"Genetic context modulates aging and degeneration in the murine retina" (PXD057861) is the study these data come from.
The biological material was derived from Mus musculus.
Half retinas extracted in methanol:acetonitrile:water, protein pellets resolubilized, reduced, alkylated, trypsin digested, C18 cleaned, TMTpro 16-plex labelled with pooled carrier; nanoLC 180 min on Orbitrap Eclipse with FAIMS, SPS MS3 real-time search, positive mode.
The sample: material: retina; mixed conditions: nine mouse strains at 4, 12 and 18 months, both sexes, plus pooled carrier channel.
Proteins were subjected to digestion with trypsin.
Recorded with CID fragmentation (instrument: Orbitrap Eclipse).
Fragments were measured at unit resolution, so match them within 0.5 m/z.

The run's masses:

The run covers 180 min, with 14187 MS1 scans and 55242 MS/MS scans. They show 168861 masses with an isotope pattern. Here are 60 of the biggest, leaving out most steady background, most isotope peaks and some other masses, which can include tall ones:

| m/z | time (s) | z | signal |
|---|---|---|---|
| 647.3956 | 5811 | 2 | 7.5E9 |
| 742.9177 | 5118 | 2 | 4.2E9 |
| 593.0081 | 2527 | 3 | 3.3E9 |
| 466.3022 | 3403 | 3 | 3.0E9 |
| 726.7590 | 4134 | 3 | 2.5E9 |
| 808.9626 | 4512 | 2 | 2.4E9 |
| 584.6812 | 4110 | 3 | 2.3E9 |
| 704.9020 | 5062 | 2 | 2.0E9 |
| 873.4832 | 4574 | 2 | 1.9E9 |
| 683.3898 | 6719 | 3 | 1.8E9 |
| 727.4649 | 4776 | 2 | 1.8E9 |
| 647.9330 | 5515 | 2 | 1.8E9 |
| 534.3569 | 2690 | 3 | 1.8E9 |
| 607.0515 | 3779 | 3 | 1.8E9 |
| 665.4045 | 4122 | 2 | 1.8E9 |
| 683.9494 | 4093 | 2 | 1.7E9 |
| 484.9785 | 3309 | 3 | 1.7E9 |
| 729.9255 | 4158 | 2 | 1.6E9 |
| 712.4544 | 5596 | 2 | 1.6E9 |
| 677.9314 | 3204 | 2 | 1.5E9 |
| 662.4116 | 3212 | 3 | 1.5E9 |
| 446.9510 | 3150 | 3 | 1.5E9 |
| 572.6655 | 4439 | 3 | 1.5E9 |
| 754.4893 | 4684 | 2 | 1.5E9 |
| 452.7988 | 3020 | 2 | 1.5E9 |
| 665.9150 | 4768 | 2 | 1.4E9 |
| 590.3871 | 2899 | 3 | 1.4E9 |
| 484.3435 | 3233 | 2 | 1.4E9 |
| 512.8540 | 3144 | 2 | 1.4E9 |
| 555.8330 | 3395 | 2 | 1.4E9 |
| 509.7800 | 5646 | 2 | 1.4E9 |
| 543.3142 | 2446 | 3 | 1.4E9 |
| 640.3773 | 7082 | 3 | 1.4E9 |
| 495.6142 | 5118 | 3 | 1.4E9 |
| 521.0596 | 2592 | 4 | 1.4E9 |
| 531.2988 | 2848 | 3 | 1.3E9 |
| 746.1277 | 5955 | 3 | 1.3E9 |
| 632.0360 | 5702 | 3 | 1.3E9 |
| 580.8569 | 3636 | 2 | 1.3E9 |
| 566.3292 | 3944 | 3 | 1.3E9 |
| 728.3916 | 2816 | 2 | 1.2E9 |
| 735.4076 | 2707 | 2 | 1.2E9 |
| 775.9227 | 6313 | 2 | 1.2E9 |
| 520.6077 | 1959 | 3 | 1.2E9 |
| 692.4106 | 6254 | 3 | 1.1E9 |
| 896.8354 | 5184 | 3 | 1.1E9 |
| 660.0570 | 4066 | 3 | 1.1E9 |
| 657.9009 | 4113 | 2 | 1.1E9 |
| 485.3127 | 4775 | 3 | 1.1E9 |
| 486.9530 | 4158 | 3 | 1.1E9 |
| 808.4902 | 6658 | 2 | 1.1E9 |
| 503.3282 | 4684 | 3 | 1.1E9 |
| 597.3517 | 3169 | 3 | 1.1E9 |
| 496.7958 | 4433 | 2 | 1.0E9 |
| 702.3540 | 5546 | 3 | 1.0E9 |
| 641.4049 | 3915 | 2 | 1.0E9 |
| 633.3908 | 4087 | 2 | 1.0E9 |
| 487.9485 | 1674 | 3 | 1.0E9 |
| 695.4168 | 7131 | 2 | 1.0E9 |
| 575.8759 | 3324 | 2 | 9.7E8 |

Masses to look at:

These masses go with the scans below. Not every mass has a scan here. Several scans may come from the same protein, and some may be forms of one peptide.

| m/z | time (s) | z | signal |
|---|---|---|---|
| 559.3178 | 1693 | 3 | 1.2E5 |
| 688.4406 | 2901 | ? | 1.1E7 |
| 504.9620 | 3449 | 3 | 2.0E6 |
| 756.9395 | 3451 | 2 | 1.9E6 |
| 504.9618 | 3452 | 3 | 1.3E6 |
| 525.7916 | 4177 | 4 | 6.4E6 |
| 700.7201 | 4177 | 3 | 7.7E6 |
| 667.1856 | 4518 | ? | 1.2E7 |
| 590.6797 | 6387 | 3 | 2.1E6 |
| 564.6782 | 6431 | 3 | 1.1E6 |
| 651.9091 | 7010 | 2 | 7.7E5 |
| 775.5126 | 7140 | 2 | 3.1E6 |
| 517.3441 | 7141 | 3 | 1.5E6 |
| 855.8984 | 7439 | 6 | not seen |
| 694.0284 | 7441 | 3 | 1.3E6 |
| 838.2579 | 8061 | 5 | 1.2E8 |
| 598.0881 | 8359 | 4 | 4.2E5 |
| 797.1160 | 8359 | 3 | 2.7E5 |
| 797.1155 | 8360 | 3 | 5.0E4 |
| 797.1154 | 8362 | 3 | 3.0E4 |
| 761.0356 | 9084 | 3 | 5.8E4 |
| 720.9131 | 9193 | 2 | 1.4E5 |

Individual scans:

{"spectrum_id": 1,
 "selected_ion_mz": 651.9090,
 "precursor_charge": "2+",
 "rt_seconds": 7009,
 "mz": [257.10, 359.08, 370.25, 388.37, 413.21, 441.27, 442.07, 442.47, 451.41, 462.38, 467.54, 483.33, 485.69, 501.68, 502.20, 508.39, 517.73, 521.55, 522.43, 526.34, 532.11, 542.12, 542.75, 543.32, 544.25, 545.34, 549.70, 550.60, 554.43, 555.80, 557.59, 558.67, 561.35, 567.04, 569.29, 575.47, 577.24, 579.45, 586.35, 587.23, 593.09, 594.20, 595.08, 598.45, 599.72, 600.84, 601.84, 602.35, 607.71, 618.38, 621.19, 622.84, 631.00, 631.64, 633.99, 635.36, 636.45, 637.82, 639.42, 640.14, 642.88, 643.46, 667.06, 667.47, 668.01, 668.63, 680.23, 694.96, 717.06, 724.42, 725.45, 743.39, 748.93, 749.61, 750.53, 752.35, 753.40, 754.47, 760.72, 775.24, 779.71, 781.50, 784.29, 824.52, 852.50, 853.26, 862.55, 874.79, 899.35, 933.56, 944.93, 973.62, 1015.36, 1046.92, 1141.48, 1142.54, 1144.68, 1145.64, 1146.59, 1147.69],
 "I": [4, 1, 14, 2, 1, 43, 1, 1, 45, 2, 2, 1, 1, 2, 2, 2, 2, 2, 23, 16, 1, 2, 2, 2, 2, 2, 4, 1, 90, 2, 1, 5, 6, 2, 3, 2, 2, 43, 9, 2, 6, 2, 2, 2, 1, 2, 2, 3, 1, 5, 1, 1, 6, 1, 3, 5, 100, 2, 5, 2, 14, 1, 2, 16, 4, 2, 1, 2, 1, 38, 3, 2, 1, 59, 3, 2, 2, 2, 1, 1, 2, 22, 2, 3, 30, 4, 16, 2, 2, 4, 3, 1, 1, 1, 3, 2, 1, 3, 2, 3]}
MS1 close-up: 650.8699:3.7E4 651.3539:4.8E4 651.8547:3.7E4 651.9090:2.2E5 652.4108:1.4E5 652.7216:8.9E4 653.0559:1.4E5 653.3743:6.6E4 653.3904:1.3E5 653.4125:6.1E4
Best match: not identified

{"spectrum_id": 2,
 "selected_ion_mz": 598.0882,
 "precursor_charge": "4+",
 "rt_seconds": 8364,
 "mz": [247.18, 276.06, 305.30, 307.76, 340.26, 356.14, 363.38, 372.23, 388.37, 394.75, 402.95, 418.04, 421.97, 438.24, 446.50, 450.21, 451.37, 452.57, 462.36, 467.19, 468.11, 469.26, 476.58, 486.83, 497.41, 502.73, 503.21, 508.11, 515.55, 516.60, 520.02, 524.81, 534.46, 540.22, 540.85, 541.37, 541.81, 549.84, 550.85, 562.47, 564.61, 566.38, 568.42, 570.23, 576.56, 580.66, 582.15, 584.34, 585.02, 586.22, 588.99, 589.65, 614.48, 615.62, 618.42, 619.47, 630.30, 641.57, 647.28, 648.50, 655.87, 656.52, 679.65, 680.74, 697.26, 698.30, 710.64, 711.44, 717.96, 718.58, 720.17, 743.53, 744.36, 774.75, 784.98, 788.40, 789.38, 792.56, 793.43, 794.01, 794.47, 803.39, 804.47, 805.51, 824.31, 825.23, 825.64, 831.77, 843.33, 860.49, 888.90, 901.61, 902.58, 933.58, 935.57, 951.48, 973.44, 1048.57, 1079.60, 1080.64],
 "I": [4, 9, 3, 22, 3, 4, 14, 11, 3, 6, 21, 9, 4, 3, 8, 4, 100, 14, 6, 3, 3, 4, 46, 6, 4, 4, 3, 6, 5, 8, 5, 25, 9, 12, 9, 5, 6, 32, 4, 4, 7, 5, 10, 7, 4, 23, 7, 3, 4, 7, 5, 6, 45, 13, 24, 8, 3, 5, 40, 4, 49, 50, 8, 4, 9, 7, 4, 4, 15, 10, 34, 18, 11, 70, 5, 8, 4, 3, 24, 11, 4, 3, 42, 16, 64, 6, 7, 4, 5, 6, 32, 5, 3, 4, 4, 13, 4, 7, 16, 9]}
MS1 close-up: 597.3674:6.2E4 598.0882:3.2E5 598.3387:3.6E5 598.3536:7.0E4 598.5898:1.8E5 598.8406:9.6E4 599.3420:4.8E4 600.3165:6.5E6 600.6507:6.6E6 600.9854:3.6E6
Best match: (tmtpro)-ISLWFQPEELVEYK(tmtpro)
Certainty: near certain
Alternatives: -
Peak labels: 451.37 (y1), 614.48 (y2), 307.76 (y2^2+), 743.53 (y3), 372.23 (y3^2+), 655.87 (y8^2+), 720.17 (y9^2+), 793.43 (y10^2+), 618.42 (b3), 804.47 (b4), 402.95 (b4^2+), 951.48 (b5), 1079.60 (b6), 717.96 (b9^2+), 774.75 (b10^2+), 824.31 (b11^2+), 888.90 (b12^2+), 933.58 (b5-H2O), 615.62 (y2 iso1), 619.47 (b3 iso1), 744.36 (y3 iso1), 805.51 (b4 iso1), 1080.64 (b6 iso1)

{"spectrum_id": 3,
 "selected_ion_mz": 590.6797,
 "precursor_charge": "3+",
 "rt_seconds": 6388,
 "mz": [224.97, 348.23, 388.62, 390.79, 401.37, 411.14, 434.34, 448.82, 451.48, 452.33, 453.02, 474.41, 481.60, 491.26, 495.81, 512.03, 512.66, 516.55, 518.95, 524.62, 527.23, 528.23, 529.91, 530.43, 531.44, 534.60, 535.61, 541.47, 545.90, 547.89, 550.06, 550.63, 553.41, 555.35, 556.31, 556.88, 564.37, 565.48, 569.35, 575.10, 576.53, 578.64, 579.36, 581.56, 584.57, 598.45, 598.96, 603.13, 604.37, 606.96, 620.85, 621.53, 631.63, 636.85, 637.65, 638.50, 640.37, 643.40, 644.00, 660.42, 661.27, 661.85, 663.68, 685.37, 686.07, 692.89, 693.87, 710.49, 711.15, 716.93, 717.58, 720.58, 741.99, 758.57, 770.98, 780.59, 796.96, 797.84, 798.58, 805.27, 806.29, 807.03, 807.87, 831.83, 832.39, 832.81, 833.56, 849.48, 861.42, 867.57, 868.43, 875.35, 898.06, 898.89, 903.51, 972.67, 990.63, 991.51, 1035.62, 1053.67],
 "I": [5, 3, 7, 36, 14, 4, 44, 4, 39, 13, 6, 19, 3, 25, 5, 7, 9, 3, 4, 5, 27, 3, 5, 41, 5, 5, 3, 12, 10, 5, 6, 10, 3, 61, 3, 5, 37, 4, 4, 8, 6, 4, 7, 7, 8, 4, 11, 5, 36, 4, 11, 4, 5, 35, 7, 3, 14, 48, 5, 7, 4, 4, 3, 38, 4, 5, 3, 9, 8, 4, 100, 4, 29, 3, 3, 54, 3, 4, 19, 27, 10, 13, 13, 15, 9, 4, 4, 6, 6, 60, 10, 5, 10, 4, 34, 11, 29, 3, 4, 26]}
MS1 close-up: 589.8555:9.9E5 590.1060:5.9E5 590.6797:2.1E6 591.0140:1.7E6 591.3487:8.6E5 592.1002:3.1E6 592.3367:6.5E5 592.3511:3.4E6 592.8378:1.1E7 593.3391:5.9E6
Best match: (tmtpro)-GEILWSHLELLR
Certainty: near certain
Alternatives: -
Peak labels: 401.37 (y3), 530.43 (y4), 643.40 (y5), 780.59 (y6), 390.79 (y6^2+), 867.57 (y7), 434.34 (y7^2+), 1053.67 (y8), 527.23 (y8^2+), 640.37 (y10^2+), 491.26 (b2), 604.37 (b3), 717.58 (b4), 903.51 (b5), 990.63 (b6), 564.37 (b7^2+), 620.85 (b8^2+), 685.37 (b9^2+), 741.99 (b10^2+), 798.58 (b11^2+), 972.67 (b6-H2O), 555.35 (b7-H2O^2+), 576.53 (a3), 531.44 (y4 iso1), 868.43 (y7 iso1), 991.51 (b6 iso1)

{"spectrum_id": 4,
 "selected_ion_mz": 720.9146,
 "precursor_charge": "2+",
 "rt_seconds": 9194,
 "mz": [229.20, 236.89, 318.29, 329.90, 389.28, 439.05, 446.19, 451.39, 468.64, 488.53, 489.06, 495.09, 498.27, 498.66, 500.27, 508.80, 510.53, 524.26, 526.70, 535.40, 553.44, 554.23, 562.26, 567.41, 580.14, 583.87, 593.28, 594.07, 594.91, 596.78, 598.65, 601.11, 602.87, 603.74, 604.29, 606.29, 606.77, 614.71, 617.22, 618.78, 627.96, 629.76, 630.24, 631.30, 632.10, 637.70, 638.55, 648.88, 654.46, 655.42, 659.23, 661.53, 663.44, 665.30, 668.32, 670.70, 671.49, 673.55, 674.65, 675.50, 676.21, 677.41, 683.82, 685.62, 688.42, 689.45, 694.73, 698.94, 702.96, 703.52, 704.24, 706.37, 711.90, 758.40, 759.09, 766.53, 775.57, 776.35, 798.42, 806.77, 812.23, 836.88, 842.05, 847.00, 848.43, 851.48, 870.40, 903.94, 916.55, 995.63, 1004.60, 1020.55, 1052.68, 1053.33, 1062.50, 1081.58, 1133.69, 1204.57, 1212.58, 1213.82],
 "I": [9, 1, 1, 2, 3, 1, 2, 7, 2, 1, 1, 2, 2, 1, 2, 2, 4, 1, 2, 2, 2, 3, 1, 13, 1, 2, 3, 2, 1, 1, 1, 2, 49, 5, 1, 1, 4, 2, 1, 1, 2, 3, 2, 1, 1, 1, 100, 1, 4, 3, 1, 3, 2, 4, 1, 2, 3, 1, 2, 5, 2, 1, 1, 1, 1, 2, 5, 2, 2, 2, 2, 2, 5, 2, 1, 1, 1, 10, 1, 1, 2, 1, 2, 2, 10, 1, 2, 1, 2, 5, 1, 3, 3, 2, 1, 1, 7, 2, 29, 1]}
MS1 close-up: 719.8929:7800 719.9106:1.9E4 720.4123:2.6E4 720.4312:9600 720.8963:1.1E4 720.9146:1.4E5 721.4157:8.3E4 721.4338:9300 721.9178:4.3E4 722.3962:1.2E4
Best match: (tmtpro)-LAWTPFLAAF
Certainty: likely
Alternatives: -
Peak labels: 665.30 (y6), 675.50 (b3), 776.35 (b4), 1020.55 (b6), 1133.69 (b7), 1204.57 (b8), 711.90 (parent-H2O^2+)

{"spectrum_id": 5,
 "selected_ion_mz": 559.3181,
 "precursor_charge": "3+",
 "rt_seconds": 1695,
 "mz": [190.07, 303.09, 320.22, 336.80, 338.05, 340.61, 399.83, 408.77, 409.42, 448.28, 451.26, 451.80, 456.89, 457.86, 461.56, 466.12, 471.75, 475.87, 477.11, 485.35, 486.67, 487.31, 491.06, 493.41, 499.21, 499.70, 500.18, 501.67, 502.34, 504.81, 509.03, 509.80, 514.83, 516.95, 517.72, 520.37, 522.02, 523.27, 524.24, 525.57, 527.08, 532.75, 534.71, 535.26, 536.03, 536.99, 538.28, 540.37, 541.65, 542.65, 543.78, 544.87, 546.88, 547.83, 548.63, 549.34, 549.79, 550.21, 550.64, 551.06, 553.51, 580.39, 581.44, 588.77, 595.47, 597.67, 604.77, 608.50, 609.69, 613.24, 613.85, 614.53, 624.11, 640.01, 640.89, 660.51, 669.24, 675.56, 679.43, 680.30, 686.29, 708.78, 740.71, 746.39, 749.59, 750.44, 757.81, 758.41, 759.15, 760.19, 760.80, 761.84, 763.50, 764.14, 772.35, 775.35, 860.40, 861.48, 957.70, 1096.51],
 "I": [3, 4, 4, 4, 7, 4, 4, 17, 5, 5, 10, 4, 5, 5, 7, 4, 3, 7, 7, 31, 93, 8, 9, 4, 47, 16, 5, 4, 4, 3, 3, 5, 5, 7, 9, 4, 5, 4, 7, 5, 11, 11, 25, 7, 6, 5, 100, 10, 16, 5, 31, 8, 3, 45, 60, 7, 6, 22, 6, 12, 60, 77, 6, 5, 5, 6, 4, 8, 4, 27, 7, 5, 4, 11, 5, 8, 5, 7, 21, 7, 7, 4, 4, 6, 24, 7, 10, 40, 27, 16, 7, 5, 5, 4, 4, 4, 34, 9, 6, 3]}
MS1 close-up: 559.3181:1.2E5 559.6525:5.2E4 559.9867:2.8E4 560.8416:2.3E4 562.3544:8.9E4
Best match: (tmtpro)-QNGAANHVEK(tmtpro)
Certainty: near certain
Alternatives: -
Peak labels: 451.26 (y1), 580.39 (y2), 679.43 (y3), 408.77 (y4^2+), 746.39 (b5), 860.40 (b6), 499.21 (b7^2+), 1096.51 (b8), 548.63 (b8^2+), 613.24 (b9^2+), 553.51 (parent-H2O^3+), 581.44 (y2 iso1), 680.30 (y3 iso1), 861.48 (b6 iso1)

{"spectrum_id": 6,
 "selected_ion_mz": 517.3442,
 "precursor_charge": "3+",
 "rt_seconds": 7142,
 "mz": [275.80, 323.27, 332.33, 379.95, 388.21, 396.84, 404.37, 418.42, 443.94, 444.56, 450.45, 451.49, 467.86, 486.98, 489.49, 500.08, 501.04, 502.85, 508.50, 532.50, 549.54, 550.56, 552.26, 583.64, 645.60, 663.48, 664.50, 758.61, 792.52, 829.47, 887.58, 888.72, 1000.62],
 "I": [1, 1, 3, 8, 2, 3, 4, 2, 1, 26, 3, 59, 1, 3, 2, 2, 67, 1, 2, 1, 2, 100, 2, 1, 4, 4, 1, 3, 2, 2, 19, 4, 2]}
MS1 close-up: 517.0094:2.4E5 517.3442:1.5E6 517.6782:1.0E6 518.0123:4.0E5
Best match: (tmtpro)-LNILEIVK(tmtpro)
Certainty: near certain
Alternatives: -
Peak labels: 451.49 (y1), 663.48 (y3), 332.33 (y3^2+), 396.84 (y4^2+), 758.61 (b4), 379.95 (b4^2+), 887.58 (b5), 501.04 (b6^2+), 444.56 (b5^2+ or y5-H2O^2+), 550.56 (y2 or b7^2+), 664.50 (y3 iso1), 888.72 (b5 iso1)

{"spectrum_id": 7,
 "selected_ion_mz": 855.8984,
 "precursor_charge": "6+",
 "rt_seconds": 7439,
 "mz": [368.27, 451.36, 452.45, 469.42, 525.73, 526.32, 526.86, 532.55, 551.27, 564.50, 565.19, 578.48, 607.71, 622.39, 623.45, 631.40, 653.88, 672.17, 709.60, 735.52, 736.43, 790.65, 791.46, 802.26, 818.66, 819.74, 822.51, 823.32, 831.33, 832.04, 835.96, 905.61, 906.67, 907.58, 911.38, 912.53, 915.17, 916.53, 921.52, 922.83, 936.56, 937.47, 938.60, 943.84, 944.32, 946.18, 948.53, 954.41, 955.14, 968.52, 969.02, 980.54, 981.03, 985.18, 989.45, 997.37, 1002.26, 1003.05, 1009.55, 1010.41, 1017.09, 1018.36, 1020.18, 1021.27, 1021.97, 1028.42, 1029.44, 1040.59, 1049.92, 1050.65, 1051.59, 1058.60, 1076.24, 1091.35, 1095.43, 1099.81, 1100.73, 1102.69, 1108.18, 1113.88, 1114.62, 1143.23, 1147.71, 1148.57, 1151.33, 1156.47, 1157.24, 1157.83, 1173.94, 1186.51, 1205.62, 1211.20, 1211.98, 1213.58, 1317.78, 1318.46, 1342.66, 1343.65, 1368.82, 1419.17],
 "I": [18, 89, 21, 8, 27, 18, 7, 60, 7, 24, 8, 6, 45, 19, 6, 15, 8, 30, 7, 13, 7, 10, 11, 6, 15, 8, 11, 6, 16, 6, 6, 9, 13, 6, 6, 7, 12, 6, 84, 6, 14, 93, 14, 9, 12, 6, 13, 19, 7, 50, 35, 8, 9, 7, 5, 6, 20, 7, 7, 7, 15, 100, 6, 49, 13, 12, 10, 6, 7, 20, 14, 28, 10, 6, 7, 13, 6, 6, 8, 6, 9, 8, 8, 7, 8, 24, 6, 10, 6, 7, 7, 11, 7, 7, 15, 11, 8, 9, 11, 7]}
Best match: (tmtpro)-FVAISDLYEPIDDGSESQVFC(cam)SC(cam)SYDATTHFETTC(cam)NDIK(tmtpro)
Certainty: very likely
Alternatives: -
Peak labels: 451.36 (y1), 564.50 (y2), 954.41 (y21^3+), 551.27 (b2), 622.39 (b3), 735.52 (b4), 822.51 (b5), 937.47 (b6), 1050.65 (b7), 1213.58 (b8), 1342.66 (b9), 672.17 (b9^2+), 936.56 (y5-NH3), 921.52 (y13^2+ or y20^3+), 623.45 (b3 iso1), 736.43 (b4 iso1), 823.32 (b5 iso1), 938.60 (b6 iso1), 1051.59 (b7 iso1)

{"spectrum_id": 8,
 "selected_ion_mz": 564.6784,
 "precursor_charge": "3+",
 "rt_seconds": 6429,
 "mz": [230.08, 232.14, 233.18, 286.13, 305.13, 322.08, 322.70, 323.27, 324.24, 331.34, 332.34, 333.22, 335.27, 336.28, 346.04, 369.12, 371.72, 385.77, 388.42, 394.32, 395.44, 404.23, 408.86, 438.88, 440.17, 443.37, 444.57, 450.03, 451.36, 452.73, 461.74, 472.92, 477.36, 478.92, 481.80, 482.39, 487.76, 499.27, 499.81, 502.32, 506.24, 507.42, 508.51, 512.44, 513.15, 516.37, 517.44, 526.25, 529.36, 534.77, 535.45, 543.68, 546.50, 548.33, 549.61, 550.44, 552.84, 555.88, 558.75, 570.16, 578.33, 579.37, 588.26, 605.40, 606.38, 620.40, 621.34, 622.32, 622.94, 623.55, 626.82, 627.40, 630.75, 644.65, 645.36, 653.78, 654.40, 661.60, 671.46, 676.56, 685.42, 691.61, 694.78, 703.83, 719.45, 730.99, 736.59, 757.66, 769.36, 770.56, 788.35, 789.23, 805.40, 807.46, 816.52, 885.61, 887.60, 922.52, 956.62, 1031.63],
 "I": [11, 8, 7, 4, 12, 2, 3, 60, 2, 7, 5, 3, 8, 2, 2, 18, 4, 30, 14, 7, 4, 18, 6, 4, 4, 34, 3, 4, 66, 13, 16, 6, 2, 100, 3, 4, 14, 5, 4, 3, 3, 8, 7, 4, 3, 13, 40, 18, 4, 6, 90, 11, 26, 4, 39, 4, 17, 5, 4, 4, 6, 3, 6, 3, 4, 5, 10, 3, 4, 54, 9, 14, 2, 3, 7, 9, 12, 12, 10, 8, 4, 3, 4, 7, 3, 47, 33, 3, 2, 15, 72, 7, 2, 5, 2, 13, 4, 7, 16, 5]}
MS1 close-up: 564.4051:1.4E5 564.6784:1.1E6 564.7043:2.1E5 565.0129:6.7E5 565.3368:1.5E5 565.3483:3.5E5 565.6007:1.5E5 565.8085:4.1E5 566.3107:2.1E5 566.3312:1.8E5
Best match: (tmtpro)-ENLELQPLK(tmtpro)
Certainty: toss-up
Alternatives: -
Peak labels: 451.36 (y1), 661.60 (y3), 548.33 (b2), 452.73 (b5^2+), 546.50 (y2-H2O), 443.37 (b5-H2O^2+), 516.37 (y6^2+ or b6^2+), 885.61 (y5-NH3 or b5-H2O)

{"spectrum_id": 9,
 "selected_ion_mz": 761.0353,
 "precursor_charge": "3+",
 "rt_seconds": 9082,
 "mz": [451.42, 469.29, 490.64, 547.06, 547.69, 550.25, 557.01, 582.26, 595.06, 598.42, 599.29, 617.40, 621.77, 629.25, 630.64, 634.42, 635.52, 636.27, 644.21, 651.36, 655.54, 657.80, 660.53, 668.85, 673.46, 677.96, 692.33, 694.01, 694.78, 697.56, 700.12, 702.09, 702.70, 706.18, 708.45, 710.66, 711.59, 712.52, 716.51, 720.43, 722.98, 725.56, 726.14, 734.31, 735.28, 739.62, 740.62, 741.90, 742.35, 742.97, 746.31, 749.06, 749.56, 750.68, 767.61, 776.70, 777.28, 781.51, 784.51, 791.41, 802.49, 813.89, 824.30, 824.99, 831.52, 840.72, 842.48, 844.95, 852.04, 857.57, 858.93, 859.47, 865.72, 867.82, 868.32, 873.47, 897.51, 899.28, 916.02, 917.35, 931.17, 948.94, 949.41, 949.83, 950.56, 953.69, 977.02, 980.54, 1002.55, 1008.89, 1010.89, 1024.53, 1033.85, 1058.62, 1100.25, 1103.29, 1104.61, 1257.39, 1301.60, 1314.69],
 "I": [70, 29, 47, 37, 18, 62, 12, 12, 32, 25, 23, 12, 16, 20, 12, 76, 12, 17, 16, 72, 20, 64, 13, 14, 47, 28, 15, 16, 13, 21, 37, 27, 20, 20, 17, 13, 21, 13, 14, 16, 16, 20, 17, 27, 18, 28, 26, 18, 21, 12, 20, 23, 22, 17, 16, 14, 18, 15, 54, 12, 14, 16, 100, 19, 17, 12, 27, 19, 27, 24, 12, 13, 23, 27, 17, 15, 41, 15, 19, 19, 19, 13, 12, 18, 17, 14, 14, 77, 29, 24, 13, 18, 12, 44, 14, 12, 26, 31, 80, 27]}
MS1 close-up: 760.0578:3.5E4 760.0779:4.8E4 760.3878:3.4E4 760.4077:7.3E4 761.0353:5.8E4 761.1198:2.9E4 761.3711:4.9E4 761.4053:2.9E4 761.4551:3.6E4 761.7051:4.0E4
Best match: (tmtpro)-LNDSYSC(cam)LGWFSPGQVF
Certainty: very likely
Alternatives: -
Peak labels: 547.06 (y5), 634.42 (y6), 781.51 (y7), 1024.53 (y9), 734.31 (b4), 897.51 (b5), 1257.39 (b8), 1314.69 (b9), 657.80 (b9^2+), 824.30 (b11^2+), 1058.62 (b16^2+), 629.25 (b8^2+ or b3-H2O), 635.52 (y6 iso1)

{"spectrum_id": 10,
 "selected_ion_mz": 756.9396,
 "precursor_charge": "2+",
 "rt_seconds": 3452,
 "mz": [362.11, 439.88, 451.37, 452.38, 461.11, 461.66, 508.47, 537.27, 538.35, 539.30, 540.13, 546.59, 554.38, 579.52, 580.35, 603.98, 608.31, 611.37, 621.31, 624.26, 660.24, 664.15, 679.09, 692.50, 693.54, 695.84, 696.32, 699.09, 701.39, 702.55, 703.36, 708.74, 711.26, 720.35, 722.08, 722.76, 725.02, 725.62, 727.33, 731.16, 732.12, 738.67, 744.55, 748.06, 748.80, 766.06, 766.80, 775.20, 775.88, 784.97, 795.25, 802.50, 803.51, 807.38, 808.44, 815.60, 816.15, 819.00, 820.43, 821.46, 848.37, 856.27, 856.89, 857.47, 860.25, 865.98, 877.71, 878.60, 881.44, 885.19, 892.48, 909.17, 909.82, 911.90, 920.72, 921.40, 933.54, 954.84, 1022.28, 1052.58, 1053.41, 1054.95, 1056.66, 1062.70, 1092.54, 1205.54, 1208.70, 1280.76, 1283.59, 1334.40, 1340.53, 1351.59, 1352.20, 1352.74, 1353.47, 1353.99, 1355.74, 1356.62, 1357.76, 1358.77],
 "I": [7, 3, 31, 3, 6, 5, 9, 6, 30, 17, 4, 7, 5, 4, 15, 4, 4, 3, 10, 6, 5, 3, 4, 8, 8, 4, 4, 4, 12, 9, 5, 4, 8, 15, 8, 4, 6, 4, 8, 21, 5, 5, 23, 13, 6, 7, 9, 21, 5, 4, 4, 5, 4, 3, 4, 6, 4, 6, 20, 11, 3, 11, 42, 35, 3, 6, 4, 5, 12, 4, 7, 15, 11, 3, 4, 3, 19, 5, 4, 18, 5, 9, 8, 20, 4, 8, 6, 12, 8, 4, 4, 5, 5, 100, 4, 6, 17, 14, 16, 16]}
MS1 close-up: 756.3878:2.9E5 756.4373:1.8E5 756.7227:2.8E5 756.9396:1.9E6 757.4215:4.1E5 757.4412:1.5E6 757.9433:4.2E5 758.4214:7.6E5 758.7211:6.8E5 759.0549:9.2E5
Best match: (tmtpro)-GVC(cam)AQIEK(tmtpro)
Certainty: near certain
Alternatives: -
Peak labels: 451.37 (y1), 580.35 (y2), 693.54 (y3), 892.48 (y5), 1052.58 (y6), 621.31 (b3), 692.50 (b4), 820.43 (b5), 933.54 (b6), 1062.70 (b7), 802.50 (b5-H2O), 748.06 (parent-H2O^2+), 452.38 (y1 iso1), 1053.41 (y6 iso1)

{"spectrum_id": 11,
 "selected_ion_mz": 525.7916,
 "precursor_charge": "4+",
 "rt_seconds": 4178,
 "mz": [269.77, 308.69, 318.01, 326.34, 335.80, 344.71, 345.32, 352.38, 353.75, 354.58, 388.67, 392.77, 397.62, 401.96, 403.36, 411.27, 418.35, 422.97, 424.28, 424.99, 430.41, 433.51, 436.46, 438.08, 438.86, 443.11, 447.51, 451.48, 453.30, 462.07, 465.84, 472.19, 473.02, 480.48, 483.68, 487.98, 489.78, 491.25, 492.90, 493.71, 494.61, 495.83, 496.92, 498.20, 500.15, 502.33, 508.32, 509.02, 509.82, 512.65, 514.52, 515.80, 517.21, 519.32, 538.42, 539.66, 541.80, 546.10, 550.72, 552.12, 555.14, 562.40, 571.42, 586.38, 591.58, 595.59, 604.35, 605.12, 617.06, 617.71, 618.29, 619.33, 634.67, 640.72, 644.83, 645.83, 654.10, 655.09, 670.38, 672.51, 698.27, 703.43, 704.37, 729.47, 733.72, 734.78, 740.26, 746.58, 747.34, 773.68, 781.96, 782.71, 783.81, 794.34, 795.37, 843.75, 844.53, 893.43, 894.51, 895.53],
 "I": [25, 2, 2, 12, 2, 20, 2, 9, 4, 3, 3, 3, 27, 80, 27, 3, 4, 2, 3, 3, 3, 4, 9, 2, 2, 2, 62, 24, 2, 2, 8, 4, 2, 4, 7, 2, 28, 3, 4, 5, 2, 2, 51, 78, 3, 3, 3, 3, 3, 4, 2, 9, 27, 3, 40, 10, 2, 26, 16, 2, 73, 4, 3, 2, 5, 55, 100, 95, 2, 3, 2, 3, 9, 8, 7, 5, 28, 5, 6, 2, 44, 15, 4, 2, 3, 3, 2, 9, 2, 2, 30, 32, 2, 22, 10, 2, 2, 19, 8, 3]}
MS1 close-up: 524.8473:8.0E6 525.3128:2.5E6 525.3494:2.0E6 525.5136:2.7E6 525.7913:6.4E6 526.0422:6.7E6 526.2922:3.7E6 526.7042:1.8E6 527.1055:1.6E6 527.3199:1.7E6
Best match: (tmtpro)-LTDC(cam)VVMRDPASK(tmtpro)
Certainty: near certain
Alternatives: -
Peak labels: 451.48 (y1), 538.42 (y2), 269.77 (y2^2+), 555.14 (y7^2+), 604.35 (y8^2+), 403.36 (y8^3+), 654.10 (y9^2+), 436.46 (y9^3+), 418.35 (b1), 519.32 (b2), 794.34 (b4), 893.43 (b5), 496.92 (b6^2+), 640.72 (b8^2+), 698.27 (b9^2+), 746.58 (b10^2+), 781.96 (b11^2+), 489.78 (y6^2+ or y10^3+), 795.37 (b4 iso1), 894.51 (b5 iso1)

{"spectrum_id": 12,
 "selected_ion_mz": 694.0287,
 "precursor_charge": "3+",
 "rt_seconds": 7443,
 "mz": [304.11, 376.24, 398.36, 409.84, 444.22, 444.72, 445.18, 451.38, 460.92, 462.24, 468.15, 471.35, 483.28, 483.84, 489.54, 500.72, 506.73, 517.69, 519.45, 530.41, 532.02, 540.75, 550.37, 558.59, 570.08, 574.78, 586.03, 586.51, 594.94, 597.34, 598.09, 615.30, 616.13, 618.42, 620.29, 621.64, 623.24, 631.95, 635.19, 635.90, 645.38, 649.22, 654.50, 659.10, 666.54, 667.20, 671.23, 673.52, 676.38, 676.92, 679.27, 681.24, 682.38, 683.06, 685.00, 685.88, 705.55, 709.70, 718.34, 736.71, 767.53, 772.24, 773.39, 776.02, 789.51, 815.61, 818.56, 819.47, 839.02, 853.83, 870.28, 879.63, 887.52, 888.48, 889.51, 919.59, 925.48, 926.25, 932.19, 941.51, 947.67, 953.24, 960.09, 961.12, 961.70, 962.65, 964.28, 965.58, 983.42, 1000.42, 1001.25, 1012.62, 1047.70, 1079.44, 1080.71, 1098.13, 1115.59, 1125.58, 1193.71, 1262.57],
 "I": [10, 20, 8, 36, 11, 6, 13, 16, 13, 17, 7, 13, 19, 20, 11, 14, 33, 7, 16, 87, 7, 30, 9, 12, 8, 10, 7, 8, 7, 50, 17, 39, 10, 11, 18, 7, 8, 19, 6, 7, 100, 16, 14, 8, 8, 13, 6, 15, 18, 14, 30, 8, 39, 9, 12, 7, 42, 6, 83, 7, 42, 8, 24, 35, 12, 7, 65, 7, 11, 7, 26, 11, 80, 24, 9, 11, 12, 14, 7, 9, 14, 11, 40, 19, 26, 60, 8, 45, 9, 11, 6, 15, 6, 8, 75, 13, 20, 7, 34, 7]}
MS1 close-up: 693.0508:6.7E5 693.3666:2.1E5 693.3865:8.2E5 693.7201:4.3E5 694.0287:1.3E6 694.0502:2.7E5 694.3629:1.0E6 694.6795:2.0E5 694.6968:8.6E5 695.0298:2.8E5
Best match: (tmtpro)-TLWLFDINQDPEER
Certainty: near certain
Alternatives: -
Peak labels: 304.11 (y2), 530.41 (y4), 645.38 (y5), 773.39 (y6), 887.52 (y7), 444.22 (y7^2+), 1115.59 (y9), 558.59 (y9^2+), 1262.57 (y10), 631.95 (y10^2+), 519.45 (b2), 705.55 (b3), 818.56 (b4), 965.58 (b5), 1080.71 (b6), 1193.71 (b7), 597.34 (b7^2+), 654.50 (b8^2+), 718.34 (b9^2+), 776.02 (b10^2+), 947.67 (b5-H2O), 815.61 (b11-H2O^2+), 819.47 (b4 iso1), 888.48 (y7 iso1)

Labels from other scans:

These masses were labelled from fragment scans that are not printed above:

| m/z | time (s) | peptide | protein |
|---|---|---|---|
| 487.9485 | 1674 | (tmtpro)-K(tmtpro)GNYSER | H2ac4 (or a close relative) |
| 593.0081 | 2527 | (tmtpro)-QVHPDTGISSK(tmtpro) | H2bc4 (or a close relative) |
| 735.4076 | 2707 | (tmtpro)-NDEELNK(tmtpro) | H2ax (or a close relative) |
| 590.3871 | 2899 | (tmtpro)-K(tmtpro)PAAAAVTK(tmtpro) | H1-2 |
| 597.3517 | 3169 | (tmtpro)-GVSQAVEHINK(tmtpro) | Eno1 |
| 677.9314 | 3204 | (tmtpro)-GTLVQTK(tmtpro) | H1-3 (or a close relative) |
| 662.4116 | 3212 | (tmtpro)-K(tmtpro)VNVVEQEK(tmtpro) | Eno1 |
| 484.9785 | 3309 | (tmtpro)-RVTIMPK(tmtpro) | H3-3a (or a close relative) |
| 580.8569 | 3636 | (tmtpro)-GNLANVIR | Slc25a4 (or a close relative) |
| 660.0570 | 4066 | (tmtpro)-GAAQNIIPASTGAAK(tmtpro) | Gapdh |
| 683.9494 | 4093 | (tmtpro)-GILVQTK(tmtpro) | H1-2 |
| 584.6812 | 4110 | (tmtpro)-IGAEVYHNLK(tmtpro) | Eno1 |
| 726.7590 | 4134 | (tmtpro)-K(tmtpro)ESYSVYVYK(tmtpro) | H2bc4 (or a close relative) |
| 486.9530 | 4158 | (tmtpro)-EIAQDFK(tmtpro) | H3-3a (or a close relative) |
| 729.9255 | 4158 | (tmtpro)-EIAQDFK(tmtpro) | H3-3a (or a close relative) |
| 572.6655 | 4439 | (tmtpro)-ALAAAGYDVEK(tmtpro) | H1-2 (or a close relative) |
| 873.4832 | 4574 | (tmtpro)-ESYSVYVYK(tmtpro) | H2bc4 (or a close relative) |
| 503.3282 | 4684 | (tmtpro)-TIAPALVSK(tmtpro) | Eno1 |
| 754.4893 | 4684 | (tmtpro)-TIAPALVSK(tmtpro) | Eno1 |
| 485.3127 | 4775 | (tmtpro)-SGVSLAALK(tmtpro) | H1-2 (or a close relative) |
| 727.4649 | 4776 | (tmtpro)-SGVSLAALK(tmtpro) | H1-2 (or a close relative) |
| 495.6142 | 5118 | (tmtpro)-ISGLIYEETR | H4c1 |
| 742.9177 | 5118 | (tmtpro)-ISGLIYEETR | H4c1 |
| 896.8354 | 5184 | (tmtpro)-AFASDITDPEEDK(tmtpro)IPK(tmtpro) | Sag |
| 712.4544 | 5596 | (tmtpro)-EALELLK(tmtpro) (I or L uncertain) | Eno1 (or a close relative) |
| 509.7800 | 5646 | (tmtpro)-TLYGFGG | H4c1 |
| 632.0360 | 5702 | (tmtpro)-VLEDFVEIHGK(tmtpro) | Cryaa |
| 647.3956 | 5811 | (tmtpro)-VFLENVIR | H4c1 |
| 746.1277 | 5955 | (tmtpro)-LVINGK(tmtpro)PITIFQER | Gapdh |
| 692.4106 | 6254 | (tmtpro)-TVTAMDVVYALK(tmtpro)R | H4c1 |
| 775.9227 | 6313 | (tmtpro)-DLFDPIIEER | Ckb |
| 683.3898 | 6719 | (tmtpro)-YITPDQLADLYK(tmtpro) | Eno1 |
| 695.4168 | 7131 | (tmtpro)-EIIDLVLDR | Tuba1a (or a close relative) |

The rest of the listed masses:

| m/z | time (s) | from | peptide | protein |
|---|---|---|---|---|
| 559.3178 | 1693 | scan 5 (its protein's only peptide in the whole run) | (tmtpro)-QNGAANHVEK(tmtpro) | Slc24a2 (rests on one peptide) |
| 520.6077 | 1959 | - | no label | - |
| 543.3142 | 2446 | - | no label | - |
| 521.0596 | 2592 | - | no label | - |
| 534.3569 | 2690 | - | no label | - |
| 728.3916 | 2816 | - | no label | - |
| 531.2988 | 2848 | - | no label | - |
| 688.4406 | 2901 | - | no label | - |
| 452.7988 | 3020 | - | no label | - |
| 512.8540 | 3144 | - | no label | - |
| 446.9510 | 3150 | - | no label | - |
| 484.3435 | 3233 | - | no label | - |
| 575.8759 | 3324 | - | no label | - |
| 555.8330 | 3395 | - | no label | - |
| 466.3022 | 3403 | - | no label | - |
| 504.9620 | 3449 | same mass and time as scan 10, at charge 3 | (tmtpro)-GVC(cam)AQIEK(tmtpro) | Camkv |
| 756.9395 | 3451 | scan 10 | (tmtpro)-GVC(cam)AQIEK(tmtpro) | Camkv |
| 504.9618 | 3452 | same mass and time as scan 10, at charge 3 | (tmtpro)-GVC(cam)AQIEK(tmtpro) | Camkv |
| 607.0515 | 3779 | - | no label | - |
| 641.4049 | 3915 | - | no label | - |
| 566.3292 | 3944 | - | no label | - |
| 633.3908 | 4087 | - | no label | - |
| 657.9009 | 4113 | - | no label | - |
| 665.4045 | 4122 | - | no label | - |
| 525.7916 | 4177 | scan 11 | (tmtpro)-LTDC(cam)VVMRDPASK(tmtpro) | Hnrnpa2b1 |
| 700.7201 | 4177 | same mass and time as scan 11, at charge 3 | (tmtpro)-LTDC(cam)VVMRDPASK(tmtpro) | Hnrnpa2b1 |
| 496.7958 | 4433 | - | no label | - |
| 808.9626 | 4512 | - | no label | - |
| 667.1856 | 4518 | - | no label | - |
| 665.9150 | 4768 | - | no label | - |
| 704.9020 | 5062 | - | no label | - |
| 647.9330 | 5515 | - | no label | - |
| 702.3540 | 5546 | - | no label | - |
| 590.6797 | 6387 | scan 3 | (tmtpro)-GEILWSHLELLR | Gabpa |
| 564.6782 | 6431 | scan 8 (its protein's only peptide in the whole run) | (tmtpro)-ENLELQPLK(tmtpro) (only a guess) | Cage1, if the peptide is right (rests on one peptide) |
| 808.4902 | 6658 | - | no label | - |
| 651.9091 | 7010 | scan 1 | no label | - |
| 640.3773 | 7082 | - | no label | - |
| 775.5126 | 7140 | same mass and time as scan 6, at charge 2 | (tmtpro)-LNILEIVK(tmtpro) | Gabpa |
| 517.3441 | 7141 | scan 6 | (tmtpro)-LNILEIVK(tmtpro) | Gabpa |
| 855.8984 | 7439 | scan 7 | (tmtpro)-FVAISDLYEPIDDGSESQVFC(cam)SC(cam)SYDATTHFETTC(cam)NDIK(tmtpro) | Gdi1 |
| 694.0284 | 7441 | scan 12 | (tmtpro)-TLWLFDINQDPEER | Arsb |
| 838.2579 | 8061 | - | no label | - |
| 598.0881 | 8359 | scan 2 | (tmtpro)-ISLWFQPEELVEYK(tmtpro) | Nme1 |
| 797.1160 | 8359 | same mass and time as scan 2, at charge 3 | (tmtpro)-ISLWFQPEELVEYK(tmtpro) | Nme1 |
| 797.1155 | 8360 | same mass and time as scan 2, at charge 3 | (tmtpro)-ISLWFQPEELVEYK(tmtpro) | Nme1 |
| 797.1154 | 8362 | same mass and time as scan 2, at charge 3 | (tmtpro)-ISLWFQPEELVEYK(tmtpro) | Nme1 |
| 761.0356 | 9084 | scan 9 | (tmtpro)-LNDSYSC(cam)LGWFSPGQVF | Cadps (or a close relative) |
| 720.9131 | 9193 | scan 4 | (tmtpro)-LAWTPFLAAF (uncertain) | Arfgef1, if the peptide is right |

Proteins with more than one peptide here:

- Scans 3 and 6: 2 peptides of GA-binding protein alpha chain (Gabpa, Q00422). These scans cover residues 108-115 and 237-248 of its 454 residues.